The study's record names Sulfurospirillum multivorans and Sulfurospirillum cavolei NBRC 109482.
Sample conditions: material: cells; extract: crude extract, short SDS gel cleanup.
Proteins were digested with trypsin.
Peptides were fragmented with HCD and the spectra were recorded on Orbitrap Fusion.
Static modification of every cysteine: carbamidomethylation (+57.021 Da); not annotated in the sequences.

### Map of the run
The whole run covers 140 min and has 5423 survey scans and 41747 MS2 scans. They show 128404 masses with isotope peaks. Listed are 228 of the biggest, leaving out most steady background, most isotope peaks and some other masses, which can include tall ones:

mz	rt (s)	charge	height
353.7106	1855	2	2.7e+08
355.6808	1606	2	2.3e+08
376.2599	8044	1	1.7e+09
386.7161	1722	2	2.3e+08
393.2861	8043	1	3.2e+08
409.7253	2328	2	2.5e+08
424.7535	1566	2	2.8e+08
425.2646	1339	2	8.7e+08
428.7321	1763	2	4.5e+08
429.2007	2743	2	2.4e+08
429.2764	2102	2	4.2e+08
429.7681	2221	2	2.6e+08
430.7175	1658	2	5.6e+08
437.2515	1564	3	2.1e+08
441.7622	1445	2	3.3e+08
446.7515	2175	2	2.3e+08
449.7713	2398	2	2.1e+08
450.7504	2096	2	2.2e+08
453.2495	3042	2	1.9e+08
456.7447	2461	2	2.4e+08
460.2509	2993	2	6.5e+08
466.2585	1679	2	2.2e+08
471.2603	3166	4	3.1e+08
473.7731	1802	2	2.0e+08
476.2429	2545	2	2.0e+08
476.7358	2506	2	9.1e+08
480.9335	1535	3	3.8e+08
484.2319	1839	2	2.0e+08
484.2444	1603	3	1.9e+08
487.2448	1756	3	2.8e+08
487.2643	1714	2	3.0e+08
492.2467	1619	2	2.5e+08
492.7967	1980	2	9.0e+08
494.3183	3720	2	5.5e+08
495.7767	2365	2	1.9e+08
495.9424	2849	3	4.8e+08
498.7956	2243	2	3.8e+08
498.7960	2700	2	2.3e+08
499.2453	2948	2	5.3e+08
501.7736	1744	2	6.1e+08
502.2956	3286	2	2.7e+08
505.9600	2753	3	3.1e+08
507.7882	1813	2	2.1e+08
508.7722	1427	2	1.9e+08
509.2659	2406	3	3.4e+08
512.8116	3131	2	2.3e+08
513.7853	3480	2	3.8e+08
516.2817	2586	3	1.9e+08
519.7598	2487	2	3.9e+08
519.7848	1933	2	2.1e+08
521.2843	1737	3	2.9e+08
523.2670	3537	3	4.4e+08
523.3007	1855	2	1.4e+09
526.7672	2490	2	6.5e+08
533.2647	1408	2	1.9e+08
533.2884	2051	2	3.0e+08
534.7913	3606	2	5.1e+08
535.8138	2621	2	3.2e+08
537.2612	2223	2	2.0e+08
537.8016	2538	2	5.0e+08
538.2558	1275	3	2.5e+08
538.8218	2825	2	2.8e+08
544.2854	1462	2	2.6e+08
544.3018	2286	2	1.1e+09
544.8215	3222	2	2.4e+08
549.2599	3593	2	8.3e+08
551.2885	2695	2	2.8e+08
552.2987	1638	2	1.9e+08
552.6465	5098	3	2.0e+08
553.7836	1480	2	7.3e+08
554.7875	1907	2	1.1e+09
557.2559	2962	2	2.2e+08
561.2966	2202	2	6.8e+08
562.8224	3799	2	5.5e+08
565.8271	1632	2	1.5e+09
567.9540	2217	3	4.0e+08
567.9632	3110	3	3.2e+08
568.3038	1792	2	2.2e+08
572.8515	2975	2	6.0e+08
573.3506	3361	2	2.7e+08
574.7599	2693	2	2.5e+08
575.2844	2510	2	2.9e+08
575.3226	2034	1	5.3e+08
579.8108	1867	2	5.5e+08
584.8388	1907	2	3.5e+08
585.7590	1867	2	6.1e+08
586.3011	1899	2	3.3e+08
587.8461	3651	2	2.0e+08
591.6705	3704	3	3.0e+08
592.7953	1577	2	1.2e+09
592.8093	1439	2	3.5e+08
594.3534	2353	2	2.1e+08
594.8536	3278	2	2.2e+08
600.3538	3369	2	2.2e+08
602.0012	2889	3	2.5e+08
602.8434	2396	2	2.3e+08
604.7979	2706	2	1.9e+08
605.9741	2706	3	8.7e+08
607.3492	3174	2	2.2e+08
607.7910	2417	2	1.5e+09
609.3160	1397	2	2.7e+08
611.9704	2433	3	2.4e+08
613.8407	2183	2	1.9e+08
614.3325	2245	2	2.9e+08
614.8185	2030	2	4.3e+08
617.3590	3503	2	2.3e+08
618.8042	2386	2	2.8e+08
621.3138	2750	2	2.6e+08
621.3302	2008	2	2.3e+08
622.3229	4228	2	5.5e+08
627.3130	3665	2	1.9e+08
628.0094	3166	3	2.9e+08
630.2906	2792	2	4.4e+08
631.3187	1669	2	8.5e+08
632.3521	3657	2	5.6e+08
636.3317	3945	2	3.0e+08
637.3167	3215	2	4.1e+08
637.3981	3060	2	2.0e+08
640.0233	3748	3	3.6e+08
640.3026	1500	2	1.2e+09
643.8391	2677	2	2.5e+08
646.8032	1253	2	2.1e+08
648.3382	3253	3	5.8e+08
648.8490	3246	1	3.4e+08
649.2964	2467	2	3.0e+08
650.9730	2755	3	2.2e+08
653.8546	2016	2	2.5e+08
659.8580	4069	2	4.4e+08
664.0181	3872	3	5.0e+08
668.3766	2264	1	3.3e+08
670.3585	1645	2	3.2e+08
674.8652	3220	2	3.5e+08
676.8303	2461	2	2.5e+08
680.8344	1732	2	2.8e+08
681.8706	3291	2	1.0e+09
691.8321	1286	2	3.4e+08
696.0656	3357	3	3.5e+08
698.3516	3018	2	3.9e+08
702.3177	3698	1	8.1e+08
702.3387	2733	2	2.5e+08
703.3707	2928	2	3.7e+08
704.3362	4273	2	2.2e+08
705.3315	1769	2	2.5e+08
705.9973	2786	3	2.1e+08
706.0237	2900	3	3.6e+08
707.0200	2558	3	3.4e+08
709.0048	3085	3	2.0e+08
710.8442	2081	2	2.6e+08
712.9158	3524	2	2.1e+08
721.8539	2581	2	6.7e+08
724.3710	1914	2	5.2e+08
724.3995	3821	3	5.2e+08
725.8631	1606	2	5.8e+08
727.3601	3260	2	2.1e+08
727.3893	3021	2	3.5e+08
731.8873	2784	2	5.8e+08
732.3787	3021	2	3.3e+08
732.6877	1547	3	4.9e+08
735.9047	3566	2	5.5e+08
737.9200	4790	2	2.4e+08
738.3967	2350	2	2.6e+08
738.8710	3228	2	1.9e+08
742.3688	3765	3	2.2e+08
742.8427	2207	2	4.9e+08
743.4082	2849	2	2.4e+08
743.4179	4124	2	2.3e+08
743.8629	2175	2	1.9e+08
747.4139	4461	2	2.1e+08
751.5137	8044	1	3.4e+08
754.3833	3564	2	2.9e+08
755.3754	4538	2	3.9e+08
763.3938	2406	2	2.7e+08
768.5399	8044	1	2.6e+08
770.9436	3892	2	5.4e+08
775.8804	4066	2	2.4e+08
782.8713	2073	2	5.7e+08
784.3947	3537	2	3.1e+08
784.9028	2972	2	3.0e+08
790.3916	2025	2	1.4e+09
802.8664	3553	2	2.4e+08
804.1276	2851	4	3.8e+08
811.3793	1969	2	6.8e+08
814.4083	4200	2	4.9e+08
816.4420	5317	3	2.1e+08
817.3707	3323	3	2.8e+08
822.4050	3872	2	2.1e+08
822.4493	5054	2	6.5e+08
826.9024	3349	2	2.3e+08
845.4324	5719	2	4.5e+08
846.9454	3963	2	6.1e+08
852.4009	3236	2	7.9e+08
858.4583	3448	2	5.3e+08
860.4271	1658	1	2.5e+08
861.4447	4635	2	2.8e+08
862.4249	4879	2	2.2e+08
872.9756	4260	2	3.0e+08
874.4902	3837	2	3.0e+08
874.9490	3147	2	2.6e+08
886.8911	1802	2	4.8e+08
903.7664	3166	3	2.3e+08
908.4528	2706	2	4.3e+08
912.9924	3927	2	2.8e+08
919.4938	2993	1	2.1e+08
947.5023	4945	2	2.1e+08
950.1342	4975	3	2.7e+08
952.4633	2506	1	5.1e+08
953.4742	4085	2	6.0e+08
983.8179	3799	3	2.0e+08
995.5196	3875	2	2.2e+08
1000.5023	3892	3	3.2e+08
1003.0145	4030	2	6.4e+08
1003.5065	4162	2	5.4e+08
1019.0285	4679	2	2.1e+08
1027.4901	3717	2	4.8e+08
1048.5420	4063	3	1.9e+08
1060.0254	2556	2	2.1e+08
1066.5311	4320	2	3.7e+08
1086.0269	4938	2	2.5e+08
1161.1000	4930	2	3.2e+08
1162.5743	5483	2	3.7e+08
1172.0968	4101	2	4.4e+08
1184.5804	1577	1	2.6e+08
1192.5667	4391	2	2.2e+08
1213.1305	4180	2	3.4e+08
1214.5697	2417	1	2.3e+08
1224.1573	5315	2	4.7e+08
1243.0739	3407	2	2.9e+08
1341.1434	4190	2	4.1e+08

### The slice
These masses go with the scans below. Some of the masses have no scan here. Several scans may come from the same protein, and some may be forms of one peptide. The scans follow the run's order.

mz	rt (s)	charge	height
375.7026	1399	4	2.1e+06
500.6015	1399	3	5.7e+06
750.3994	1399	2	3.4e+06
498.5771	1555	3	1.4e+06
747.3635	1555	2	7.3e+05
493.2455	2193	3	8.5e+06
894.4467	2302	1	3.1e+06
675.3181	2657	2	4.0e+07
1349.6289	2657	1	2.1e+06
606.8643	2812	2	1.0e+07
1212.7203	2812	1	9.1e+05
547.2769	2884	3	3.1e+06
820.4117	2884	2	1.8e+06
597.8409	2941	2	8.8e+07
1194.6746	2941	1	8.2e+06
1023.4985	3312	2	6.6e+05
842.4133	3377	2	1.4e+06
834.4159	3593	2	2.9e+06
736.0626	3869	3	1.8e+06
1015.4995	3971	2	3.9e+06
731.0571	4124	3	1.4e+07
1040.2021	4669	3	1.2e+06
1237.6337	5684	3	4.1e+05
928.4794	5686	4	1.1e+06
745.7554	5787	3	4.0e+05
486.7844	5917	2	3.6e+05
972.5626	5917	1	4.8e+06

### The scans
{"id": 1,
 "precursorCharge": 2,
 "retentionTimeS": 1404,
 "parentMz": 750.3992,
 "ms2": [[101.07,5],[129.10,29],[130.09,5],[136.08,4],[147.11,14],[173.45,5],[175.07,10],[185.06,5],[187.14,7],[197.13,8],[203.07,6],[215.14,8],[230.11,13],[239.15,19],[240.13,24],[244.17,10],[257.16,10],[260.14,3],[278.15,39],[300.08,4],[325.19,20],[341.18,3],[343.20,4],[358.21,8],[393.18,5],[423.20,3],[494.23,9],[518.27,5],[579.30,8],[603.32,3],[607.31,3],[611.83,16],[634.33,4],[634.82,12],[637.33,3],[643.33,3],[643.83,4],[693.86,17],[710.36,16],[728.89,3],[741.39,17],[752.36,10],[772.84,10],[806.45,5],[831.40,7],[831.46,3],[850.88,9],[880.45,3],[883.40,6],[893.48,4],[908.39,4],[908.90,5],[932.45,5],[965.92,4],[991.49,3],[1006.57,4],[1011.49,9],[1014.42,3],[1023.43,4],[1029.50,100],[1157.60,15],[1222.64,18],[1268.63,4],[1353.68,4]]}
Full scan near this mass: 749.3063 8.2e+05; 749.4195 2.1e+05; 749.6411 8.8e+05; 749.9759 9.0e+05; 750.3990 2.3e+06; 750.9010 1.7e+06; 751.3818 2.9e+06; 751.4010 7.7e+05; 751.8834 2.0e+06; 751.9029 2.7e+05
Assigned peaks: 147.11 (y(1)), 278.15 (y(2)), 393.18 (y(3)), 494.23 (y(4)), 607.31 (y(5)), 831.40 (y(7)), 932.45 (y(8)), 1029.50 (y(9)), 1157.60 (y(10)), 579.30 (y(10)++), 643.33 (y(11)++), 693.86 (y(12)++), 215.14 (b(2)), 343.20 (b(3)), 806.45 (b(7)), 893.48 (b(8)), 1006.57 (b(9)), 1222.64 (b(11)), 611.83 (b(11)++), 1353.68 (b(12)), 129.10 (y(1)-H2O), 130.09 (y(1)-NH3), 260.14 (y(2)-H2O), 1011.49 (y(9)-H2O), 1268.63 (y(11)-NH3), 634.33 (y(11)-H2O++), 634.82 (y(11)-NH3++), 197.13 (b(2)-H2O), 325.19 (b(3)-H2O), 187.14 (a(2)), 741.39 (precursor-H2O++), 230.11 (int. TQ), 257.16 (int. QK), 358.21 (int. TQK), 423.20 (int. PTHS), 637.33 (int. PTHSIT), 101.07 (immonium Q), 643.83 (y(11)++ iso1)
Peptide call: ITQKPTHSITDMK - 99%
Source protein: Malonyl CoA-acyl carrier protein transacylase (fabD, A0AA86AM15)

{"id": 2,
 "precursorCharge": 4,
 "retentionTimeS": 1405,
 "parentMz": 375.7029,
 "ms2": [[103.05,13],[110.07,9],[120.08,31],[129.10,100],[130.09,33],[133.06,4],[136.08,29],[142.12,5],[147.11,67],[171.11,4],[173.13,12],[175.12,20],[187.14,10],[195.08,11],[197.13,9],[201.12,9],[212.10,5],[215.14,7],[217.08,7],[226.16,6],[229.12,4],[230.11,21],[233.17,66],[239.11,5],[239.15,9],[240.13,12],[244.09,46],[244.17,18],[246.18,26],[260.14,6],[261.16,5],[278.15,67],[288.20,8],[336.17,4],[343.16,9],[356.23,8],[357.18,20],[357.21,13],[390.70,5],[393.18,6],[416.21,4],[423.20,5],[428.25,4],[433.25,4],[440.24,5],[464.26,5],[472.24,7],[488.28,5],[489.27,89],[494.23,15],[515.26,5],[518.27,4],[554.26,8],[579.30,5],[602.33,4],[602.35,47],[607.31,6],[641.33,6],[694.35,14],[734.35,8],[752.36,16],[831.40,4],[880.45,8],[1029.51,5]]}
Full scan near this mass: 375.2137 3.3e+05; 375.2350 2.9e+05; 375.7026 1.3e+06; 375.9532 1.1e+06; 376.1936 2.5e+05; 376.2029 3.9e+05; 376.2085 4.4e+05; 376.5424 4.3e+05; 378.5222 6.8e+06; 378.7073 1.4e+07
The same neutral mass as scan 1, in a different charge state and at about the same time. Shared peaks include that scan's y(1), y(2), y(3), y(4), y(5), y(7), y(9) and y(10)++.
Assigned peaks: 147.11 (y(1)), 278.15 (y(2)), 393.18 (y(3)), 494.23 (y(4)), 607.31 (y(5)), 694.35 (y(6)), 831.40 (y(7)), 416.21 (y(7)++), 1029.51 (y(9)), 515.26 (y(9)++), 579.30 (y(10)++), 215.14 (b(2)), 129.10 (y(1)-H2O), 130.09 (y(1)-NH3), 260.14 (y(2)-H2O), 197.13 (b(2)-H2O), 187.14 (a(2)), 336.17 (int. PTH), 423.20 (int. PTHS), 464.26 (int. KPTH), 110.07 (immonium H)
Peptide call: ITQKPTHSITDMK - 99%
Source protein: Malonyl CoA-acyl carrier protein transacylase (fabD, A0AA86AM15)

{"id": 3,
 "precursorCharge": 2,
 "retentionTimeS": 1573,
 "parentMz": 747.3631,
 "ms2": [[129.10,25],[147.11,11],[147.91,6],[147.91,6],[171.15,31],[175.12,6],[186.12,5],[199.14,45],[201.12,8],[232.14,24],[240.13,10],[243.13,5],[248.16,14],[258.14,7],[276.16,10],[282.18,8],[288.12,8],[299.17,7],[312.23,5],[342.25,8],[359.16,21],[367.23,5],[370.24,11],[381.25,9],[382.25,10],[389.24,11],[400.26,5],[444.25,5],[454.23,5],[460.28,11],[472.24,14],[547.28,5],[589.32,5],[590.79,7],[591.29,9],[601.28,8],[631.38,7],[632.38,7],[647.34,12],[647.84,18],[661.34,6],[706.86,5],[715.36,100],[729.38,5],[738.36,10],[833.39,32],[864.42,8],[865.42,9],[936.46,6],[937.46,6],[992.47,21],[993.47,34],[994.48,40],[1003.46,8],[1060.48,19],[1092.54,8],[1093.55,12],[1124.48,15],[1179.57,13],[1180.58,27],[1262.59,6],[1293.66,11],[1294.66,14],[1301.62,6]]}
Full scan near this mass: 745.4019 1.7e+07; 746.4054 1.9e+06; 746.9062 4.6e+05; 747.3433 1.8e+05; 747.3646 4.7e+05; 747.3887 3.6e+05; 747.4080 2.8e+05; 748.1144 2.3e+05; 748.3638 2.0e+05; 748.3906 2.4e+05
Assigned peaks: 175.12 (y(1)), 232.14 (y(2)), 833.39 (y(7)), 1124.48 (y(10)), 186.12 (b(2)), 370.24 (b(4)), 661.34 (b(7)), 1262.59 (b(12)), 1003.46 (y(9)-CH4SO), 1060.48 (y(10)-CH4SO), 1301.62 (y(13)-CH4SO), 240.13 (b(3)-NH3), 342.25 (a(4)), 715.36 (precursor-CH4SO++), 738.36 (precursor-H2O++)
Peptide call: KGAIGSM(ox)PQFNDGR - 90%
Source protein: Cytochrome c oxidase subunit III (ccoP, A0AA86DZ22)

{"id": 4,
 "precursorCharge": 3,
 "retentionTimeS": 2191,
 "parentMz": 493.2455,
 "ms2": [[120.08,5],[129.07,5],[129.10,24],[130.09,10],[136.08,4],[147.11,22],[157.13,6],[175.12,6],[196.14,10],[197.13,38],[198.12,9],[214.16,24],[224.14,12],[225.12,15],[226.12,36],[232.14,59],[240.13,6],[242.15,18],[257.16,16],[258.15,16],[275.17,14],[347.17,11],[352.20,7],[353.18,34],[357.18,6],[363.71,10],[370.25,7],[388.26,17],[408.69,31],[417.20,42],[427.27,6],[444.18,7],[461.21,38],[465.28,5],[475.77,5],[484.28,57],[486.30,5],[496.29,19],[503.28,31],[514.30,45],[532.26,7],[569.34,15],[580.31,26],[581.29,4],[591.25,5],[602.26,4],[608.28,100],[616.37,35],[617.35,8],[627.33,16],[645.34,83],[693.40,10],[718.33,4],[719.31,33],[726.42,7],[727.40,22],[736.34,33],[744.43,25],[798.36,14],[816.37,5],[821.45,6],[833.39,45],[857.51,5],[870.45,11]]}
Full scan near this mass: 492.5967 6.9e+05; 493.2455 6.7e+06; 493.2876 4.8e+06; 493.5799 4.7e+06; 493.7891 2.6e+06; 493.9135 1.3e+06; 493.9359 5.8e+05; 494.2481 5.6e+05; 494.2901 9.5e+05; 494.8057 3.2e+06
Relative to scan 3, this peptide measures about 16.00 Da lighter. Recurring here: scan 3's b(4), y(1), y(2) and y(7). Moved by the same mass: scan 3's b(7) to 645.34.
Assigned peaks: 175.12 (y(1)), 232.14 (y(2)), 347.17 (y(3)), 461.21 (y(4)), 608.28 (y(5)), 736.34 (y(6)), 833.39 (y(7)), 417.20 (y(7)++), 257.16 (b(3)), 370.25 (b(4)), 427.27 (b(5)), 514.30 (b(6)), 645.34 (b(7)), 870.45 (b(9)), 444.18 (y(4)-NH3), 591.25 (y(5)-NH3), 718.33 (y(6)-H2O), 719.31 (y(6)-NH3), 816.37 (y(7)-NH3), 408.69 (y(7)-NH3++), 240.13 (b(3)-NH3), 120.08 (b(3)-H2O++), 496.29 (b(6)-H2O), 627.33 (b(7)-H2O), 486.30 (a(6)), 617.35 (a(7)), 129.07 (int. GA), 198.12 (int. PQ-CO), 226.12 (int. PQ), 242.15 (int. GAI), 258.15 (int. IGS), 602.26 (int. PQFND)
Peptide call: KGAIGSMPQFNDGR - 99%
Source protein: Cytochrome c oxidase subunit III (ccoP, A0AA86DZ22)

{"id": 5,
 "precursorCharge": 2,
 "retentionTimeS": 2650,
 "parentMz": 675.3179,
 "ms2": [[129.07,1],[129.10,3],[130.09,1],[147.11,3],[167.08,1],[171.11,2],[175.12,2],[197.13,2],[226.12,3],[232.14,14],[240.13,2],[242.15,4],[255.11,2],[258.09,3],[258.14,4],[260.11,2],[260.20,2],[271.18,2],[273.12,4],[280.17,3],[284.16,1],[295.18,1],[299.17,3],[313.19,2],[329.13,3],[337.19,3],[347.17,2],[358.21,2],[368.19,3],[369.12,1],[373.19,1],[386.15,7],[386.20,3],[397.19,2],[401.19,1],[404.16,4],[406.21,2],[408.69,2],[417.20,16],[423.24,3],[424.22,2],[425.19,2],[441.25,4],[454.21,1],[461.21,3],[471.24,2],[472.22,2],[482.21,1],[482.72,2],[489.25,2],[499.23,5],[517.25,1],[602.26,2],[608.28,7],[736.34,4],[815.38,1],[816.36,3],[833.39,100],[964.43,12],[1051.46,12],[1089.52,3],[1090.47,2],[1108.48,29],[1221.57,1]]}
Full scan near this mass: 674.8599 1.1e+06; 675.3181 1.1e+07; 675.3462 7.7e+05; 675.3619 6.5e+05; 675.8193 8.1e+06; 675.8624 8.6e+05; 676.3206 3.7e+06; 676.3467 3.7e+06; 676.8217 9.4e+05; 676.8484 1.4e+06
Relative to scan 4, this peptide measures about 128.09 Da lighter. Recurring here: that scan's y(1), y(2), y(3), y(4), y(5), y(6), y(7) and y(7)++. Shifted by that mass: that scan's b(3) to 129.07 (b(2) here), b(4) to 242.15 (b(3) here), b(5) to 299.17 (b(4) here), b(6) to 386.20 (b(5) here), b(7) to 517.25 (b(6) here).
Assigned peaks: 175.12 (y(1)), 232.14 (y(2)), 347.17 (y(3)), 461.21 (y(4)), 608.28 (y(5)), 736.34 (y(6)), 833.39 (y(7)), 417.20 (y(7)++), 964.43 (y(8)), 482.72 (y(8)++), 1051.46 (y(9)), 1108.48 (y(10)), 1221.57 (y(11)), 129.07 (b(2)), 242.15 (b(3)), 299.17 (b(4)), 386.20 (b(5)), 517.25 (b(6)), 815.38 (y(7)-H2O), 816.36 (y(7)-NH3), 408.69 (y(7)-NH3++), 1090.47 (y(10)-H2O), 368.19 (b(5)-H2O), 499.23 (b(6)-H2O), 271.18 (a(4)), 358.21 (a(5)), 489.25 (a(6)), 171.11 (int. IG), 226.12 (int. PQ), 240.13 (int. IGS-H2O), 258.14 (int. IGS), 373.19 (int. PQF), 602.26 (int. PQFND)
Peptide call: GAIGSMPQFNDGR - 99%
Source protein: Cytochrome c oxidase subunit III (ccoP, A0AA86DZ22)

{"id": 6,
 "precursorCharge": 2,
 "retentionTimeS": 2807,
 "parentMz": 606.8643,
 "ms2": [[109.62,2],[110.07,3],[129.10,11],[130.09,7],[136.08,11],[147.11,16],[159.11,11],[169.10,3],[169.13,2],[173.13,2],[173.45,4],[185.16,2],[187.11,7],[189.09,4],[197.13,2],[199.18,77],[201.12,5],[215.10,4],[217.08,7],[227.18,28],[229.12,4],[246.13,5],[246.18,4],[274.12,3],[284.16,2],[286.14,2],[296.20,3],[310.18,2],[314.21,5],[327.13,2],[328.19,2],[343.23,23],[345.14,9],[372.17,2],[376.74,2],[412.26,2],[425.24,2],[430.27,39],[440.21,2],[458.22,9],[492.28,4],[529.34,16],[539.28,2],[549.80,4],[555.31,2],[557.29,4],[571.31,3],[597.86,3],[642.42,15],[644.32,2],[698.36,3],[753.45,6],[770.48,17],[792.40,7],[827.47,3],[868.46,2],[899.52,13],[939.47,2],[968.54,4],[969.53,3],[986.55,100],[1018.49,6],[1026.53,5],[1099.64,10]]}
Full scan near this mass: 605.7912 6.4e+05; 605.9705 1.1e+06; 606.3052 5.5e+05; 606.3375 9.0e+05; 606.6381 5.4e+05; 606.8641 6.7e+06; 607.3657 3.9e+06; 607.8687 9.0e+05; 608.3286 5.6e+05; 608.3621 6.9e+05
Assigned peaks: 147.11 (y(1)), 246.18 (y(2)), 343.23 (y(3)), 430.27 (y(4)), 529.34 (y(5)), 642.42 (y(6)), 770.48 (y(7)), 899.52 (y(8)), 986.55 (y(9)), 1099.64 (y(10)), 227.18 (b(2)), 314.21 (b(3)), 571.31 (b(5)), 129.10 (y(1)-H2O), 130.09 (y(1)-NH3), 412.26 (y(4)-H2O), 753.45 (y(7)-NH3), 376.74 (y(7)-H2O++), 968.54 (y(9)-H2O), 969.53 (y(9)-NH3), 296.20 (b(3)-H2O), 425.24 (b(4)-H2O), 199.18 (a(2)), 597.86 (precursor-H2O++), 159.11 (int. VS-CO), 169.10 (int. VS-H2O), 169.13 (int. PV-CO), 173.13 (int. LS-CO), 187.11 (int. VS), 189.09 (int. SE-CO), 197.13 (int. PV), 201.12 (int. LS), 217.08 (int. SE), 284.16 (int. VSP), 327.13 (int. SEQ-H2O), 345.14 (int. SEQ), 458.22 (int. LSEQ)
Peptide call: LLSEQLVSPVK - 99%
Source protein: Malonyl CoA-acyl carrier protein transacylase (fabD, A0AA86AM15)

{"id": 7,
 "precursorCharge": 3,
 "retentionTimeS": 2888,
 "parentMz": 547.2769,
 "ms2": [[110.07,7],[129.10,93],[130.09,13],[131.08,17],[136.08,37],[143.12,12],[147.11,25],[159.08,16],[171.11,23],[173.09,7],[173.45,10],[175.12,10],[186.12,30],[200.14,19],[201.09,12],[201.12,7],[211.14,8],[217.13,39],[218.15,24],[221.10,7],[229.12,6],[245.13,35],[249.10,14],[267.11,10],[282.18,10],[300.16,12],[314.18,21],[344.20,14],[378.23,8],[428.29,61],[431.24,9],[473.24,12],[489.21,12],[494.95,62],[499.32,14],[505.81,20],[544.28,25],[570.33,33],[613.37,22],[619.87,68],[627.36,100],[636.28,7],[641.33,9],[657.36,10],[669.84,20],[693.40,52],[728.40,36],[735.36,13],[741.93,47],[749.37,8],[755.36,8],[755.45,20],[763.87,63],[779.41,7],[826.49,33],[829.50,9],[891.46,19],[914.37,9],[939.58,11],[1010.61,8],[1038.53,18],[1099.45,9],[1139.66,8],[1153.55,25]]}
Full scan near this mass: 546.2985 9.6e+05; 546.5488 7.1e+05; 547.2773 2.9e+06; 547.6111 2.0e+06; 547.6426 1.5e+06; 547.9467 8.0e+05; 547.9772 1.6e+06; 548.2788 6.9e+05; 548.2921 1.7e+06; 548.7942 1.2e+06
Assigned peaks: 147.11 (y(1)), 218.15 (y(2)), 428.29 (y(4)), 499.32 (y(5)), 613.37 (y(6)), 728.40 (y(7)), 891.46 (y(8)), 1038.53 (y(9)), 1153.55 (y(10)), 641.33 (y(11)++), 669.84 (y(12)++), 735.36 (y(13)++), 763.87 (y(14)++), 171.11 (b(2)), 749.37 (b(7)), 129.10 (y(1)-H2O), 130.09 (y(1)-NH3), 200.14 (y(2)-H2O), 201.12 (y(2)-NH3), 755.36 (y(14)-NH3++), 143.12 (a(2)), 282.18 (int. APL), 136.08 (immonium Y)
Peptide call: IGMGKDFYDNAPLAK - 99%
Source protein: Malonyl CoA-acyl carrier protein transacylase (fabD, A0AA86AM15)
Likely also present: GTPFVEAIAKPVNAAR [z=3] - 159.08 (b(2)), 175.12 (y(1)), 431.24 (y(4)), 627.36 (y(6)), 755.45 (y(7)), 826.49 (y(8)), 939.58 (y(9)), 1010.61 (y(10)), 1139.66 (y(11))

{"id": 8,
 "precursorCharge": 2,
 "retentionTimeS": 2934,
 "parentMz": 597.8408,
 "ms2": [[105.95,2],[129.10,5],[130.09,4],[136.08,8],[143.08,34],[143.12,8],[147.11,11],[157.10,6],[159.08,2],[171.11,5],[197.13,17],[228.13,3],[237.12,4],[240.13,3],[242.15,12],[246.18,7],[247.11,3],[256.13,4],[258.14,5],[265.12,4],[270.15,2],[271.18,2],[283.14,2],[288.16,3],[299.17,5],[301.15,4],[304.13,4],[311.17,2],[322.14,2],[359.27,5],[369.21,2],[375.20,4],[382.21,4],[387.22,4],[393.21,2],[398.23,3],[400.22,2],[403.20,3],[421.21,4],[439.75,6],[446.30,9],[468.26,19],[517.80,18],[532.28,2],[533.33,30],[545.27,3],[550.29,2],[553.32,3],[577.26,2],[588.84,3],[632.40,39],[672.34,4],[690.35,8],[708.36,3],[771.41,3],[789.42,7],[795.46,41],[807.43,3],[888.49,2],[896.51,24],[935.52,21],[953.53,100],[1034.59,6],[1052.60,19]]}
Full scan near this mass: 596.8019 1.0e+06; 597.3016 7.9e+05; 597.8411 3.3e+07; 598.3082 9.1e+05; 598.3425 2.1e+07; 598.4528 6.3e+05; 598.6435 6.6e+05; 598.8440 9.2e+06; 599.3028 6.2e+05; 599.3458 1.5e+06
Assigned peaks: 147.11 (y(1)), 246.18 (y(2)), 359.27 (y(3)), 446.30 (y(4)), 533.33 (y(5)), 632.40 (y(6)), 795.46 (y(7)), 398.23 (y(7)++), 896.51 (y(8)), 953.53 (y(9)), 1052.60 (y(10)), 143.08 (b(2)), 242.15 (b(3)), 299.17 (b(4)), 400.22 (b(5)), 129.10 (y(1)-H2O), 130.09 (y(1)-NH3), 439.75 (y(8)-H2O++), 935.52 (y(9)-H2O), 468.26 (y(9)-H2O++), 1034.59 (y(10)-H2O), 517.80 (y(10)-H2O++), 553.32 (y(11)-H2O++), 382.21 (b(5)-H2O), 545.27 (b(6)-H2O), 271.18 (a(4)), 588.84 (precursor-H2O++), 143.12 (int. AV-CO), 157.10 (int. VG), 159.08 (int. GT), 171.11 (int. AV), 228.13 (int. AVG), 237.12 (int. TY-CO), 240.13 (int. VGT-H2O), 247.11 (int. TY-H2O), 258.14 (int. VGT), 265.12 (int. TY), 270.15 (int. SSL-H2O), 288.16 (int. SSL), 304.13 (int. GTY-H2O), 322.14 (int. GTY), 387.22 (int. VSSL), 421.21 (int. VGTY), 136.08 (immonium Y)
Peptide call: AAVGTYVSSLVK - 99%
Source protein: Cytochrome c oxidase subunit III (ccoP, A0AA86DZ22)

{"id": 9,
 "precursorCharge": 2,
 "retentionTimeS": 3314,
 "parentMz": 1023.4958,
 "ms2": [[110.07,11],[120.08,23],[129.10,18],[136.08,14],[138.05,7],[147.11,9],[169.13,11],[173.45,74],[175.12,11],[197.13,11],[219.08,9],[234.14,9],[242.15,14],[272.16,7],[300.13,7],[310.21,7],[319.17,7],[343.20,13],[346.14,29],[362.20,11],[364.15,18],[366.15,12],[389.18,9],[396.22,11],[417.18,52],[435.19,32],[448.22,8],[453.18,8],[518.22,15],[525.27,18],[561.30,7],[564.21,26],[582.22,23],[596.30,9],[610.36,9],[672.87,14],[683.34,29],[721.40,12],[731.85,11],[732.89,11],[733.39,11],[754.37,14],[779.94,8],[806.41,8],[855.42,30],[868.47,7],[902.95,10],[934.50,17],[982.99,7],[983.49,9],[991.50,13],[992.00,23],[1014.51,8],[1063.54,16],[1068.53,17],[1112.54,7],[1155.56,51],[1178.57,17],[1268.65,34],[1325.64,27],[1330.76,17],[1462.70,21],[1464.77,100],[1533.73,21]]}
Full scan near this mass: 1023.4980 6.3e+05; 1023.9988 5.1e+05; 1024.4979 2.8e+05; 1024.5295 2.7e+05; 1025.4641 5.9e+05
Assigned peaks: 147.11 (y(1)), 234.14 (y(2)), 362.20 (y(3)), 525.27 (y(4)), 596.30 (y(5)), 683.34 (y(6)), 754.37 (y(7)), 855.42 (y(8)), 1068.53 (y(10)), 1155.56 (y(11)), 1268.65 (y(12)), 1464.77 (y(14)), 732.89 (y(14)++), 806.41 (y(15)++), 364.15 (b(3)), 435.19 (b(4)), 582.22 (b(5)), 129.10 (y(1)-H2O), 346.14 (b(3)-H2O), 417.18 (b(4)-H2O), 518.22 (b(5)-CH4SO), 564.21 (b(5)-H2O), 991.50 (precursor-CH4SO++), 169.13 (int. PV-CO), 197.13 (int. PV), 219.08 (int. AM(ox)), 272.16 (int. VTA), 310.21 (int. PVI), 366.15 (int. FAM(ox)), 453.18 (int. SFAM(ox)), 610.36 (int. PVISNV), 120.08 (immonium F), 136.08 (immonium Y), 733.39 (y(14)++ iso1), 992.00 (precursor-CH4SO++ iso1)
Peptide call: ESFAM(ox)PVISNVTASAYQSK - 99%
Source protein: Malonyl CoA-acyl carrier protein transacylase (fabD, A0AA86AM15)

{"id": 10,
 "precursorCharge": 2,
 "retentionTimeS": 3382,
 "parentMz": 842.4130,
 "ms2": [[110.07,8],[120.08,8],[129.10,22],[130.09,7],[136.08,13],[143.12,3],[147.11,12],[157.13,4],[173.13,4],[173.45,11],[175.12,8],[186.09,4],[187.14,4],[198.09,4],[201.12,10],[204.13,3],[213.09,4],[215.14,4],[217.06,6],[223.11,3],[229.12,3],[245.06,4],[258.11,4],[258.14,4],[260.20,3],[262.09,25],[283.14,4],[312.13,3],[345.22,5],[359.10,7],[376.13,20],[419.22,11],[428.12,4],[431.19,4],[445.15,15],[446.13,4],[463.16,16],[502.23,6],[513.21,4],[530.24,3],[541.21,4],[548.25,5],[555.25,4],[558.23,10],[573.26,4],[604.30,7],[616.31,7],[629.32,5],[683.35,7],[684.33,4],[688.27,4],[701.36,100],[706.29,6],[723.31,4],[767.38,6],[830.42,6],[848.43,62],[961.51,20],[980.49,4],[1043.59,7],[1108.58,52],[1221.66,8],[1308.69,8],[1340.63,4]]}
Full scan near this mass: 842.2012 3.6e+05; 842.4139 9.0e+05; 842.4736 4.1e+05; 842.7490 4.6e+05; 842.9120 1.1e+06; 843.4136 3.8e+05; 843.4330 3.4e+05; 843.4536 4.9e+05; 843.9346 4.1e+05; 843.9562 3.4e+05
Assigned peaks: 147.11 (y(1)), 419.22 (y(4)), 604.30 (y(6)), 701.36 (y(7)), 848.43 (y(8)), 961.51 (y(9)), 1108.58 (y(10)), 1221.66 (y(11)), 1308.69 (y(12)), 262.09 (b(2)), 376.13 (b(3)), 463.16 (b(4)), 723.31 (b(6)), 129.10 (y(1)-H2O), 130.09 (y(1)-NH3), 258.14 (y(2)-NH3), 683.35 (y(7)-H2O), 684.33 (y(7)-NH3), 830.42 (y(8)-H2O), 198.09 (b(2)-CH4SO), 245.06 (b(2)-NH3), 312.13 (b(3)-CH4SO), 359.10 (b(3)-NH3), 445.15 (b(4)-H2O), 446.13 (b(4)-NH3), 558.23 (b(5)-H2O), 706.29 (b(6)-NH3), 173.13 (int. SI-CO), 186.09 (int. GQ), 201.12 (int. SI), 283.14 (int. PGQ), 555.25 (int. PGQGSQ), 120.08 (immonium F)
Peptide call: M(ox)NNSIFIFPGQGSQK - 99%
Source protein: Malonyl CoA-acyl carrier protein transacylase (fabD, A0AA86AM15)

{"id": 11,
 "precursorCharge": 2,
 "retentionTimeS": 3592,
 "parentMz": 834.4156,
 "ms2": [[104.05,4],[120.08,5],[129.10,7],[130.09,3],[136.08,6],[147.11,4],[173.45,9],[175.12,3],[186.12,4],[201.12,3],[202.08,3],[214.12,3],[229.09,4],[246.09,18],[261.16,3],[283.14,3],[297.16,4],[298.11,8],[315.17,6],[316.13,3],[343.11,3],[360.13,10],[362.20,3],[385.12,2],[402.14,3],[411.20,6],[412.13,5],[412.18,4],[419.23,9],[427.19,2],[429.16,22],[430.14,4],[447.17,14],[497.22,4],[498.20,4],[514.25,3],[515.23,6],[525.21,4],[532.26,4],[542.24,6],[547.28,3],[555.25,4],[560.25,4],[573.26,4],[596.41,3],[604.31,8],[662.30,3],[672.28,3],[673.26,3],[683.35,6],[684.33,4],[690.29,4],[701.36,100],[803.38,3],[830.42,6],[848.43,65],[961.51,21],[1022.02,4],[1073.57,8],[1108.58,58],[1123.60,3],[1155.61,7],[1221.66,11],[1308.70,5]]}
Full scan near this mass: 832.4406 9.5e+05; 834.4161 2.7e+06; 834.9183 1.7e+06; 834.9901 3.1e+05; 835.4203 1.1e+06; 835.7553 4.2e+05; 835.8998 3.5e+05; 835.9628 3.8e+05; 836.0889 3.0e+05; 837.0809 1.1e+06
Relative to scan 10, this peptide measures about 15.99 Da lighter. Recurring here: scan 10's y(4), y(6), y(7), y(8), y(9), y(10), y(11) and y(12). Shifted by that mass: that scan's b(2) to 246.09, b(3) to 360.13, b(4) to 447.17.
Assigned peaks: 147.11 (y(1)), 362.20 (y(3)), 419.23 (y(4)), 547.28 (y(5)), 604.31 (y(6)), 701.36 (y(7)), 848.43 (y(8)), 961.51 (y(9)), 1108.58 (y(10)), 1221.66 (y(11)), 1308.70 (y(12)), 246.09 (b(2)), 360.13 (b(3)), 447.17 (b(4)), 560.25 (b(5)), 129.10 (y(1)-H2O), 130.09 (y(1)-NH3), 683.35 (y(7)-H2O), 684.33 (y(7)-NH3), 830.42 (y(8)-H2O), 343.11 (b(3)-NH3), 429.16 (b(4)-H2O), 430.14 (b(4)-NH3), 542.24 (b(5)-H2O), 690.29 (b(6)-NH3), 803.38 (b(7)-NH3), 532.26 (a(5)), 201.12 (int. SI), 202.08 (int. NS), 229.09 (int. NN), 261.16 (int. IF), 283.14 (int. PGQ), 297.16 (int. NSI-H2O), 298.11 (int. NNS-H2O), 315.17 (int. NSI), 316.13 (int. NNS), 427.19 (int. PGQGS), 555.25 (int. PGQGSQ), 104.05 (immonium M), 120.08 (immonium F)
Peptide call: MNNSIFIFPGQGSQK - 99%
Source protein: Malonyl CoA-acyl carrier protein transacylase (fabD, A0AA86AM15)

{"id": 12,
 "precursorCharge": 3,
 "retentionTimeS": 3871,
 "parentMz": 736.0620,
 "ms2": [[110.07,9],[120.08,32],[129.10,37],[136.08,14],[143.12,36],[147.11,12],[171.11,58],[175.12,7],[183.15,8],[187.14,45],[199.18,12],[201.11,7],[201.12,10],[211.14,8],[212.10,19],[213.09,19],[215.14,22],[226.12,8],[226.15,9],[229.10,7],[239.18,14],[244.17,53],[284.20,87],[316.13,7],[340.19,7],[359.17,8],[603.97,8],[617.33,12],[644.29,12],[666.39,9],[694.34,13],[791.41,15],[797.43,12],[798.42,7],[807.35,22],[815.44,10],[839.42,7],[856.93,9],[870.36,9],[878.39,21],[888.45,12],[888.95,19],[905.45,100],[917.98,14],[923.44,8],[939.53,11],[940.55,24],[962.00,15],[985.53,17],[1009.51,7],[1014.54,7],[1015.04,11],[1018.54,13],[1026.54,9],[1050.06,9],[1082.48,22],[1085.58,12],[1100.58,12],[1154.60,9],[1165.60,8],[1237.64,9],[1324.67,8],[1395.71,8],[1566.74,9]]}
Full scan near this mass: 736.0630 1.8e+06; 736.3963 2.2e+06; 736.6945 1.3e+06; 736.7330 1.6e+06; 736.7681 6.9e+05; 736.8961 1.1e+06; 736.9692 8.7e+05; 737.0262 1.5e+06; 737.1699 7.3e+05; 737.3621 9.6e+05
Assigned peaks: 147.11 (y(1)), 244.17 (y(2)), 617.33 (y(6)), 940.55 (y(9)), 1100.58 (y(10)), 1237.64 (y(11)), 1324.67 (y(12)), 1395.71 (y(13)), 791.41 (y(15)++), 856.93 (y(16)++), 905.45 (y(17)++), 962.00 (y(18)++), 1018.54 (y(19)++), 171.11 (b(2)), 284.20 (b(3)), 917.98 (b(18)++), 129.10 (y(1)-H2O), 226.15 (y(2)-H2O), 143.12 (a(2)), 183.15 (int. LP-CO), 201.11 (int. PM-CO), 201.12 (int. LS), 211.14 (int. LP), 226.12 (int. QP), 229.10 (int. PM), 316.13 (int. PMS), 110.07 (immonium H)
Peptide call: AVLLPMSVASHCPLLSSAQPK - 99%
Source protein: Malonyl CoA-acyl carrier protein transacylase (fabD, A0AA86AM15)

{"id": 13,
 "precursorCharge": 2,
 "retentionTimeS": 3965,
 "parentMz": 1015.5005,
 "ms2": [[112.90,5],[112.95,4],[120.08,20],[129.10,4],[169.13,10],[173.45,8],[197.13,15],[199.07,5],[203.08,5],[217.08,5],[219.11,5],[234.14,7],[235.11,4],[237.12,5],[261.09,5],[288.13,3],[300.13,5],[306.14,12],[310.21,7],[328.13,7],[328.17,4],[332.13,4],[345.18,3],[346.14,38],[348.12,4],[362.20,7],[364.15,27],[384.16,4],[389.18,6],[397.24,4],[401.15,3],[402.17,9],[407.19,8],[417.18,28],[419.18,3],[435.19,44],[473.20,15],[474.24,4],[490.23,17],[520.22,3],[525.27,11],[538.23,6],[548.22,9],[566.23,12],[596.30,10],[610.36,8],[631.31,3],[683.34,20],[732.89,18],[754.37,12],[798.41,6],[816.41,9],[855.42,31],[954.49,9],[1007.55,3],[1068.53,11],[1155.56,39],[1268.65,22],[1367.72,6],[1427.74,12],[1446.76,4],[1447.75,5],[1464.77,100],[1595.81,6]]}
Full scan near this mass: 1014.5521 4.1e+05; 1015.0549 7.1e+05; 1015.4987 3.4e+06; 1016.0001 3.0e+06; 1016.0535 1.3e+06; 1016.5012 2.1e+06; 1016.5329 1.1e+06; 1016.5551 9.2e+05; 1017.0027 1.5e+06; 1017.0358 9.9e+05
Against scan 9, the neutral mass is about 15.99 Da lighter. Shared peaks include scan 9's y(6), y(7), y(8), y(10), y(11), y(12), y(14) and y(14)++. Shifted by that mass, divided by the ion's charge: that scan's b(5) to 566.23, y(15)++ to 798.41.
Assigned peaks: 234.14 (y(2)), 362.20 (y(3)), 525.27 (y(4)), 596.30 (y(5)), 683.34 (y(6)), 754.37 (y(7)), 855.42 (y(8)), 954.49 (y(9)), 1068.53 (y(10)), 1155.56 (y(11)), 1268.65 (y(12)), 1367.72 (y(13)), 1464.77 (y(14)), 732.89 (y(14)++), 1595.81 (y(15)), 798.41 (y(15)++), 217.08 (b(2)), 364.15 (b(3)), 435.19 (b(4)), 566.23 (b(5)), 129.10 (y(1)-H2O), 345.18 (y(3)-NH3), 1446.76 (y(14)-H2O), 1447.75 (y(14)-NH3), 199.07 (b(2)-H2O), 346.14 (b(3)-H2O), 417.18 (b(4)-H2O), 548.22 (b(5)-H2O), 407.19 (a(4)), 538.23 (a(5)), 169.13 (int. PV-CO), 197.13 (int. PV), 203.08 (int. AM), 219.11 (int. FA), 235.11 (int. SF), 288.13 (int. SFA-H2O), 306.14 (int. SFA), 310.21 (int. PVI), 328.17 (int. MPV), 397.24 (int. PVIS), 610.36 (int. PVISNV), 120.08 (immonium F)
Peptide call: ESFAMPVISNVTASAYQSK - 99%
Source protein: Malonyl CoA-acyl carrier protein transacylase (fabD, A0AA86AM15)

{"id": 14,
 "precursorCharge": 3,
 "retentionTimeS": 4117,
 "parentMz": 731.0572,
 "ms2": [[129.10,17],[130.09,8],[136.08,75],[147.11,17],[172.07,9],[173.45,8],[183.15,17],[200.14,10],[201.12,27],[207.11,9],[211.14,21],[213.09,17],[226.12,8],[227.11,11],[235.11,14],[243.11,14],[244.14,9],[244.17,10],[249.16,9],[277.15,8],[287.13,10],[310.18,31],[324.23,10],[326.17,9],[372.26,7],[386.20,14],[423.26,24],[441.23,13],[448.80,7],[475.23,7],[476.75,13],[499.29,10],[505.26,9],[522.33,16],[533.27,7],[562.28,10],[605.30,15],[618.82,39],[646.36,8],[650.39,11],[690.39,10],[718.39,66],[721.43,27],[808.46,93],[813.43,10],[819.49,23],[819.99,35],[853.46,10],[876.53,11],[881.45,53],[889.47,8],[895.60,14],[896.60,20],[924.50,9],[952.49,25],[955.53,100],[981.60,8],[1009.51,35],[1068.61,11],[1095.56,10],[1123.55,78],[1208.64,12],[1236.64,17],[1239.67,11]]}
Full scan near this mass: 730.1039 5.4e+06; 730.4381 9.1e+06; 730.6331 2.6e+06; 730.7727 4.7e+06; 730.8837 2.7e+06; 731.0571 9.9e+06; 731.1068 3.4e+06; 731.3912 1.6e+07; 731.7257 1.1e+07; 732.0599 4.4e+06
Assigned peaks: none made
Peptide call: none found

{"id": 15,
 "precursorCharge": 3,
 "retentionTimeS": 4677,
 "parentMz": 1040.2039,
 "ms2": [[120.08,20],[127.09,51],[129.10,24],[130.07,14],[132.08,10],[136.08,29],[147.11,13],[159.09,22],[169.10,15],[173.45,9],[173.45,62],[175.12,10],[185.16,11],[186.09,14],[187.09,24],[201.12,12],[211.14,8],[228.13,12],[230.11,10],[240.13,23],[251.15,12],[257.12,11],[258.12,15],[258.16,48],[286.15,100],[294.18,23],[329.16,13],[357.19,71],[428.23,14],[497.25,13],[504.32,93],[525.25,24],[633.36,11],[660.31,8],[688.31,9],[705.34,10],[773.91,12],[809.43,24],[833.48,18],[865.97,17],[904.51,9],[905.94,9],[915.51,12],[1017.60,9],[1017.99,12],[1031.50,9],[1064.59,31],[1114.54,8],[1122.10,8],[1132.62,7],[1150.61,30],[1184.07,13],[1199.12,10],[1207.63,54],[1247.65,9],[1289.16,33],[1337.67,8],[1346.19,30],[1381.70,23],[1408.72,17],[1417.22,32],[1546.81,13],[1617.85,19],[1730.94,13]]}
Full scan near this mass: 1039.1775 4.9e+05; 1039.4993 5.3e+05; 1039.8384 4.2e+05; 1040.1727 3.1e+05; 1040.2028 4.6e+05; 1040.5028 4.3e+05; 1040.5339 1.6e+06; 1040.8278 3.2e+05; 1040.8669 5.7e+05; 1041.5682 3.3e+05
Assigned peaks: 147.11 (y(1)), 294.18 (y(2)), 504.32 (y(4)), 633.36 (y(5)), 833.48 (y(7)), 904.51 (y(8)), 1017.60 (y(9)), 1132.62 (y(10)), 1247.65 (y(11)), 1546.81 (y(14)), 773.91 (y(14)++), 1617.85 (y(15)), 809.43 (y(15)++), 1730.94 (y(16)), 865.97 (y(16)++), 915.51 (y(17)++), 1064.59 (y(20)++), 1122.10 (y(21)++), 1150.61 (y(22)++), 1207.63 (y(23)++), 1289.16 (y(24)++), 1346.19 (y(25)++), 1381.70 (y(26)++), 1417.22 (y(27)++), 286.15 (b(2)), 357.19 (b(3)), 428.23 (b(4)), 705.34 (b(6)), 129.10 (y(1)-H2O), 1199.12 (y(23)-NH3++), 1337.67 (y(25)-NH3++), 1408.72 (y(27)-NH3++), 525.25 (b(5)-NH3), 688.31 (b(6)-NH3), 258.16 (a(2)), 186.09 (int. AN), 201.12 (int. SL), 211.14 (int. PL), 257.12 (int. AAN), 258.12 (int. WA), 329.16 (int. WAA), 120.08 (immonium F), 136.08 (immonium Y), 159.09 (immonium W)
Peptide call: VWAANYNGDGQIVIAGNKDDLASLEPLFK - 99%
Source protein: Malonyl CoA-acyl carrier protein transacylase (fabD, A0AA86AM15)

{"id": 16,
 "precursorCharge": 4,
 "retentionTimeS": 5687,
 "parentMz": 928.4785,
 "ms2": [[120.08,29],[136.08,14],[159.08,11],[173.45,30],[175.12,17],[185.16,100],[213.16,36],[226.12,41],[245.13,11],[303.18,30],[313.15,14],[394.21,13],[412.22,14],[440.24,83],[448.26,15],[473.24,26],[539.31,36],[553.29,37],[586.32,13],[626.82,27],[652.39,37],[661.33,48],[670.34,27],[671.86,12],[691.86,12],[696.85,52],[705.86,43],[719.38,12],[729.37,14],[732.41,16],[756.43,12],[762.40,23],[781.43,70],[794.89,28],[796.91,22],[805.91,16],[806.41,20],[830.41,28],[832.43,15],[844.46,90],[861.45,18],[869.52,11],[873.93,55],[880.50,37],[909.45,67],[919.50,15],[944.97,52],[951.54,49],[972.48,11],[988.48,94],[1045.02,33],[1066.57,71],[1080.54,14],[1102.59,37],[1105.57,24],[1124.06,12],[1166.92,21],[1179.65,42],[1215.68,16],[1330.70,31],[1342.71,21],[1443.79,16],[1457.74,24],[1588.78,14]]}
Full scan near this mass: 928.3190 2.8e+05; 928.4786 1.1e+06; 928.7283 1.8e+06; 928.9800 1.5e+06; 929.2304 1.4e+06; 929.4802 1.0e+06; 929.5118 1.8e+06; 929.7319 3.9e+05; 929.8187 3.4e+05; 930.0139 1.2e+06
Assigned peaks: 175.12 (y(1)), 303.18 (y(2)), 440.24 (y(3)), 539.31 (y(4)), 652.39 (y(5)), 781.43 (y(6)), 880.50 (y(7)), 951.54 (y(8)), 1066.57 (y(9)), 1179.65 (y(10)), 1342.71 (y(11)), 671.86 (y(11)++), 1457.74 (y(12)), 729.37 (y(12)++), 1588.78 (y(13)), 794.89 (y(13)++), 830.41 (y(14)++), 873.93 (y(15)++), 909.45 (y(16)++), 944.97 (y(17)++), 988.48 (y(18)++), 1045.02 (y(19)++), 1080.54 (y(20)++), 1124.06 (y(21)++), 1166.92 (y(33)+++), 213.16 (b(2)), 586.32 (b(12)-NH3++), 185.16 (a(2)), 159.08 (int. SA), 226.12 (int. PQ), 313.15 (int. PQS), 412.22 (int. PQSV), 120.08 (immonium F), 136.08 (immonium Y)
Peptide call: VIPQSVLGHSLGEFSALSAASAMDYLDAVELVHQR - 99%
Source protein: Malonyl CoA-acyl carrier protein transacylase (fabD, A0AA86AM15)

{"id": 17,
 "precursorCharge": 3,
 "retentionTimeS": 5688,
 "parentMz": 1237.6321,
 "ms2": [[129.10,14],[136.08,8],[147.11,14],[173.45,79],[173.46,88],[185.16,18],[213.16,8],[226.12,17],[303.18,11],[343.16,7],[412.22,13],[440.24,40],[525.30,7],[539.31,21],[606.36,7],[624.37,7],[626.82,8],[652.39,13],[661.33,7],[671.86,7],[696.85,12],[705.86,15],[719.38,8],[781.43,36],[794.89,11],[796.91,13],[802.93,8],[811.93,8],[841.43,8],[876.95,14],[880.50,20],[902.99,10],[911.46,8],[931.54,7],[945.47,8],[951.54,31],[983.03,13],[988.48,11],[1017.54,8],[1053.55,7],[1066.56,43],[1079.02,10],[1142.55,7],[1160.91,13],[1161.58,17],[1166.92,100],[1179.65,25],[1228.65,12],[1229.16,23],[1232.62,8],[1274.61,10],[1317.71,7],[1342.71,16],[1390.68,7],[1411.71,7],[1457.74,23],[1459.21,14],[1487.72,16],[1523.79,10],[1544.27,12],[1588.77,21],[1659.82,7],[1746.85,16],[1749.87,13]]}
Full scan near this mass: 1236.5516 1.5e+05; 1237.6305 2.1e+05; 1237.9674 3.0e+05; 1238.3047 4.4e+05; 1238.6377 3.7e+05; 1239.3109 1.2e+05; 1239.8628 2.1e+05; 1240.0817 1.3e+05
Same neutral mass as scan 16, in a different charge state and at about the same time. The peaks in common include that scan's y(10), y(11), y(11)++, y(12), y(13), y(13)++, y(18)++ and y(33)+++.
Assigned peaks: 303.18 (y(2)), 440.24 (y(3)), 539.31 (y(4)), 652.39 (y(5)), 781.43 (y(6)), 880.50 (y(7)), 951.54 (y(8)), 1066.56 (y(9)), 1179.65 (y(10)), 1342.71 (y(11)), 671.86 (y(11)++), 1457.74 (y(12)), 1588.77 (y(13)), 794.89 (y(13)++), 1659.82 (y(14)), 1746.85 (y(15)), 988.48 (y(18)++), 1390.68 (y(26)++), 1459.21 (y(27)++), 1487.72 (y(28)++), 1544.27 (y(29)++), 1749.87 (y(33)++), 1166.92 (y(33)+++), 213.16 (b(2)), 525.30 (b(5)), 624.37 (b(6)), 931.54 (b(9)), 1317.71 (b(13)), 811.93 (b(16)++), 983.03 (b(20)++), 606.36 (b(6)-H2O), 802.93 (b(16)-H2O++), 902.99 (b(18)-H2O++), 1017.54 (b(21)-H2O++), 1053.55 (b(22)-NH3++), 185.16 (a(2)), 226.12 (int. PQ), 412.22 (int. PQSV), 136.08 (immonium Y)
Peptide call: VIPQSVLGHSLGEFSALSAASAMDYLDAVELVHQR - 99%
Source protein: Malonyl CoA-acyl carrier protein transacylase (fabD, A0AA86AM15)

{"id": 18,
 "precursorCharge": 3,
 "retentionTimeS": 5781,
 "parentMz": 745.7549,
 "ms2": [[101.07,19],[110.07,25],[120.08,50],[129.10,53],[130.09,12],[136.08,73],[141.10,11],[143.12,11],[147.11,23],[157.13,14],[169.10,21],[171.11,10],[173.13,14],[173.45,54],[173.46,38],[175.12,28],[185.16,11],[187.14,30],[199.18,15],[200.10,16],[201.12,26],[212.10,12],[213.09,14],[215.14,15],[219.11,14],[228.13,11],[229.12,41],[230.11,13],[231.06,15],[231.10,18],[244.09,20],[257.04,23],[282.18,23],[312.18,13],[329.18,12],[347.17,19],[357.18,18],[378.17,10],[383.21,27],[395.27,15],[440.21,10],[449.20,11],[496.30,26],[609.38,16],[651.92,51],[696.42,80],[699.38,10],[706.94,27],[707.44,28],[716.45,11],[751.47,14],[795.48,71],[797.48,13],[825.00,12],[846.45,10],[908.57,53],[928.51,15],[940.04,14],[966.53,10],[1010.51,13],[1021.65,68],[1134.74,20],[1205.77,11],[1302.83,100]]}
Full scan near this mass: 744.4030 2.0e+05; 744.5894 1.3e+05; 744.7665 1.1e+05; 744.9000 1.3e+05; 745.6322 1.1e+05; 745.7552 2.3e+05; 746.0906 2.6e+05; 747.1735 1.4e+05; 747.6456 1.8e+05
Assigned peaks: 175.12 (y(1)), 312.18 (y(2)), 383.21 (y(3)), 496.30 (y(4)), 609.38 (y(5)), 696.42 (y(6)), 795.48 (y(7)), 908.57 (y(8)), 1021.65 (y(9)), 1134.74 (y(10)), 1205.77 (y(11)), 1302.83 (y(12)), 651.92 (y(12)++), 751.47 (y(14)++), 825.00 (y(15)++), 940.04 (y(17)++), 229.12 (b(2)), 357.18 (b(3)), 706.94 (y(13)-H2O++), 707.44 (y(13)-NH3++), 440.21 (b(4)-H2O), 201.12 (a(2)), 329.18 (a(3)), 141.10 (int. PA-CO), 169.10 (int. PA), 200.10 (int. AQ), 212.10 (int. QT-H2O), 213.09 (int. TE-H2O), 219.11 (int. FA), 230.11 (int. QT), 231.10 (int. TE), 244.09 (int. DQ), 282.18 (int. PAI), 347.17 (int. FAQ), 378.17 (int. TEF), 395.27 (int. PAIL), 449.20 (int. TEFA), 101.07 (immonium Q), 110.07 (immonium H), 120.08 (immonium F)
Peptide call: LDQTEFAQPAILLVSLIAHR - 99%
Source protein: Malonyl CoA-acyl carrier protein transacylase (fabD, A0AA86AM15)

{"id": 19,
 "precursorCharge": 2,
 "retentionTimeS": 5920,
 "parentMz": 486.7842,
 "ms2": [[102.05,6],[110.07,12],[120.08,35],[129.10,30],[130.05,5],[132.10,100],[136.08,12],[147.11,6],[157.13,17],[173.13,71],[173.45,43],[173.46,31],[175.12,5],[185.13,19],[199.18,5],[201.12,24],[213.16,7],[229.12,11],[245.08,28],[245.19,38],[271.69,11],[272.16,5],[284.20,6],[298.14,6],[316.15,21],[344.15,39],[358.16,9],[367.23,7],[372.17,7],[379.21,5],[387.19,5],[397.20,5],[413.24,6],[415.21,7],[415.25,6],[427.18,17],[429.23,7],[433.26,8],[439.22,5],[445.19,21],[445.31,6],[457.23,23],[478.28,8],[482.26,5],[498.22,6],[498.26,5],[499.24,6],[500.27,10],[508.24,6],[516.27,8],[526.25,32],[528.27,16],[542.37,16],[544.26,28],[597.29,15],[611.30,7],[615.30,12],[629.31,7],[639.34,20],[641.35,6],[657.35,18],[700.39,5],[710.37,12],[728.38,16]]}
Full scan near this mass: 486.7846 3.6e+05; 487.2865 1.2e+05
Assigned peaks: 132.10 (y(1)), 245.19 (y(2)), 201.12 (b(2)), 316.15 (b(3)), 445.19 (b(4)), 544.26 (b(5)), 657.35 (b(6)), 728.38 (b(7)), 298.14 (b(3)-H2O), 427.18 (b(4)-H2O), 526.25 (b(5)-H2O), 639.34 (b(6)-H2O), 710.37 (b(7)-H2O), 173.13 (a(2)), 516.27 (a(5)), 700.39 (a(7)), 157.13 (int. LA-CO), 185.13 (int. LA), 213.16 (int. VL), 229.12 (int. LD), 245.08 (int. DE), 284.20 (int. VLA), 344.15 (int. DEV), 358.16 (int. LDE), 413.24 (int. EVLA), 457.23 (int. LDEV), 102.05 (immonium E)
Peptide call: SLDEVLALL - 99%
Source protein: Malonyl CoA-acyl carrier protein transacylase (fabD, A0AA86AM15)

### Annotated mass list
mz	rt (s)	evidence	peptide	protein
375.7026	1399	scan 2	ITQKPTHSITDMK	fabD
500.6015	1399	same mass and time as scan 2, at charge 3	ITQKPTHSITDMK	fabD
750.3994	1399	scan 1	ITQKPTHSITDMK	fabD
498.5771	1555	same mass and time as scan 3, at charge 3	KGAIGSM(ox)PQFNDGR	ccoP
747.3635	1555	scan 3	KGAIGSM(ox)PQFNDGR	ccoP
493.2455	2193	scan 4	KGAIGSMPQFNDGR	ccoP
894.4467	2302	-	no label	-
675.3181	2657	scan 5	GAIGSMPQFNDGR	ccoP
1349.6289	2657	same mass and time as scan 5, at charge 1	GAIGSMPQFNDGR	ccoP
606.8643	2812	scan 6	LLSEQLVSPVK	fabD
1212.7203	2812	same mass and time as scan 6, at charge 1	LLSEQLVSPVK	fabD
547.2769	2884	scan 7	IGMGKDFYDNAPLAK	fabD
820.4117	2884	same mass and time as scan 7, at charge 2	IGMGKDFYDNAPLAK	fabD
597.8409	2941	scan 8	AAVGTYVSSLVK	ccoP
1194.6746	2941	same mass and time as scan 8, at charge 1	AAVGTYVSSLVK	ccoP
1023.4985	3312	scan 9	ESFAM(ox)PVISNVTASAYQSK	fabD
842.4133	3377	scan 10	M(ox)NNSIFIFPGQGSQK	fabD
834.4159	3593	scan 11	MNNSIFIFPGQGSQK	fabD
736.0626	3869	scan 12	AVLLPMSVASHCPLLSSAQPK	fabD
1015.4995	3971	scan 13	ESFAMPVISNVTASAYQSK	fabD
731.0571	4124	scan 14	no label	-
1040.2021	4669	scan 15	VWAANYNGDGQIVIAGNKDDLASLEPLFK	fabD
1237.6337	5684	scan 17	VIPQSVLGHSLGEFSALSAASAMDYLDAVELVHQR	fabD
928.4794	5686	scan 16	VIPQSVLGHSLGEFSALSAASAMDYLDAVELVHQR	fabD
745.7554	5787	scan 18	LDQTEFAQPAILLVSLIAHR	fabD
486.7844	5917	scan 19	SLDEVLALL	fabD
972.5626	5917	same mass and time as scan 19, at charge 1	SLDEVLALL	fabD

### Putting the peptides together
- Scans 1, 2, 6, 7, 9, 10, 11, 12, 13, 15, 16, 17, 18 and 19: 10 peptides of Malonyl CoA-acyl carrier protein transacylase (fabD, A0AA86AM15). These scans cover residues 1-30, 55-74, 82-116, 156-184, 191-211, 222-240, 246-256 and 286-307 of its 307 residues.
- Scans 3, 4, 5 and 8: 3 peptides of Cytochrome c oxidase subunit III (ccoP, A0AA86DZ22). These scans cover residues 251-264 and 271-282 of its 282 residues.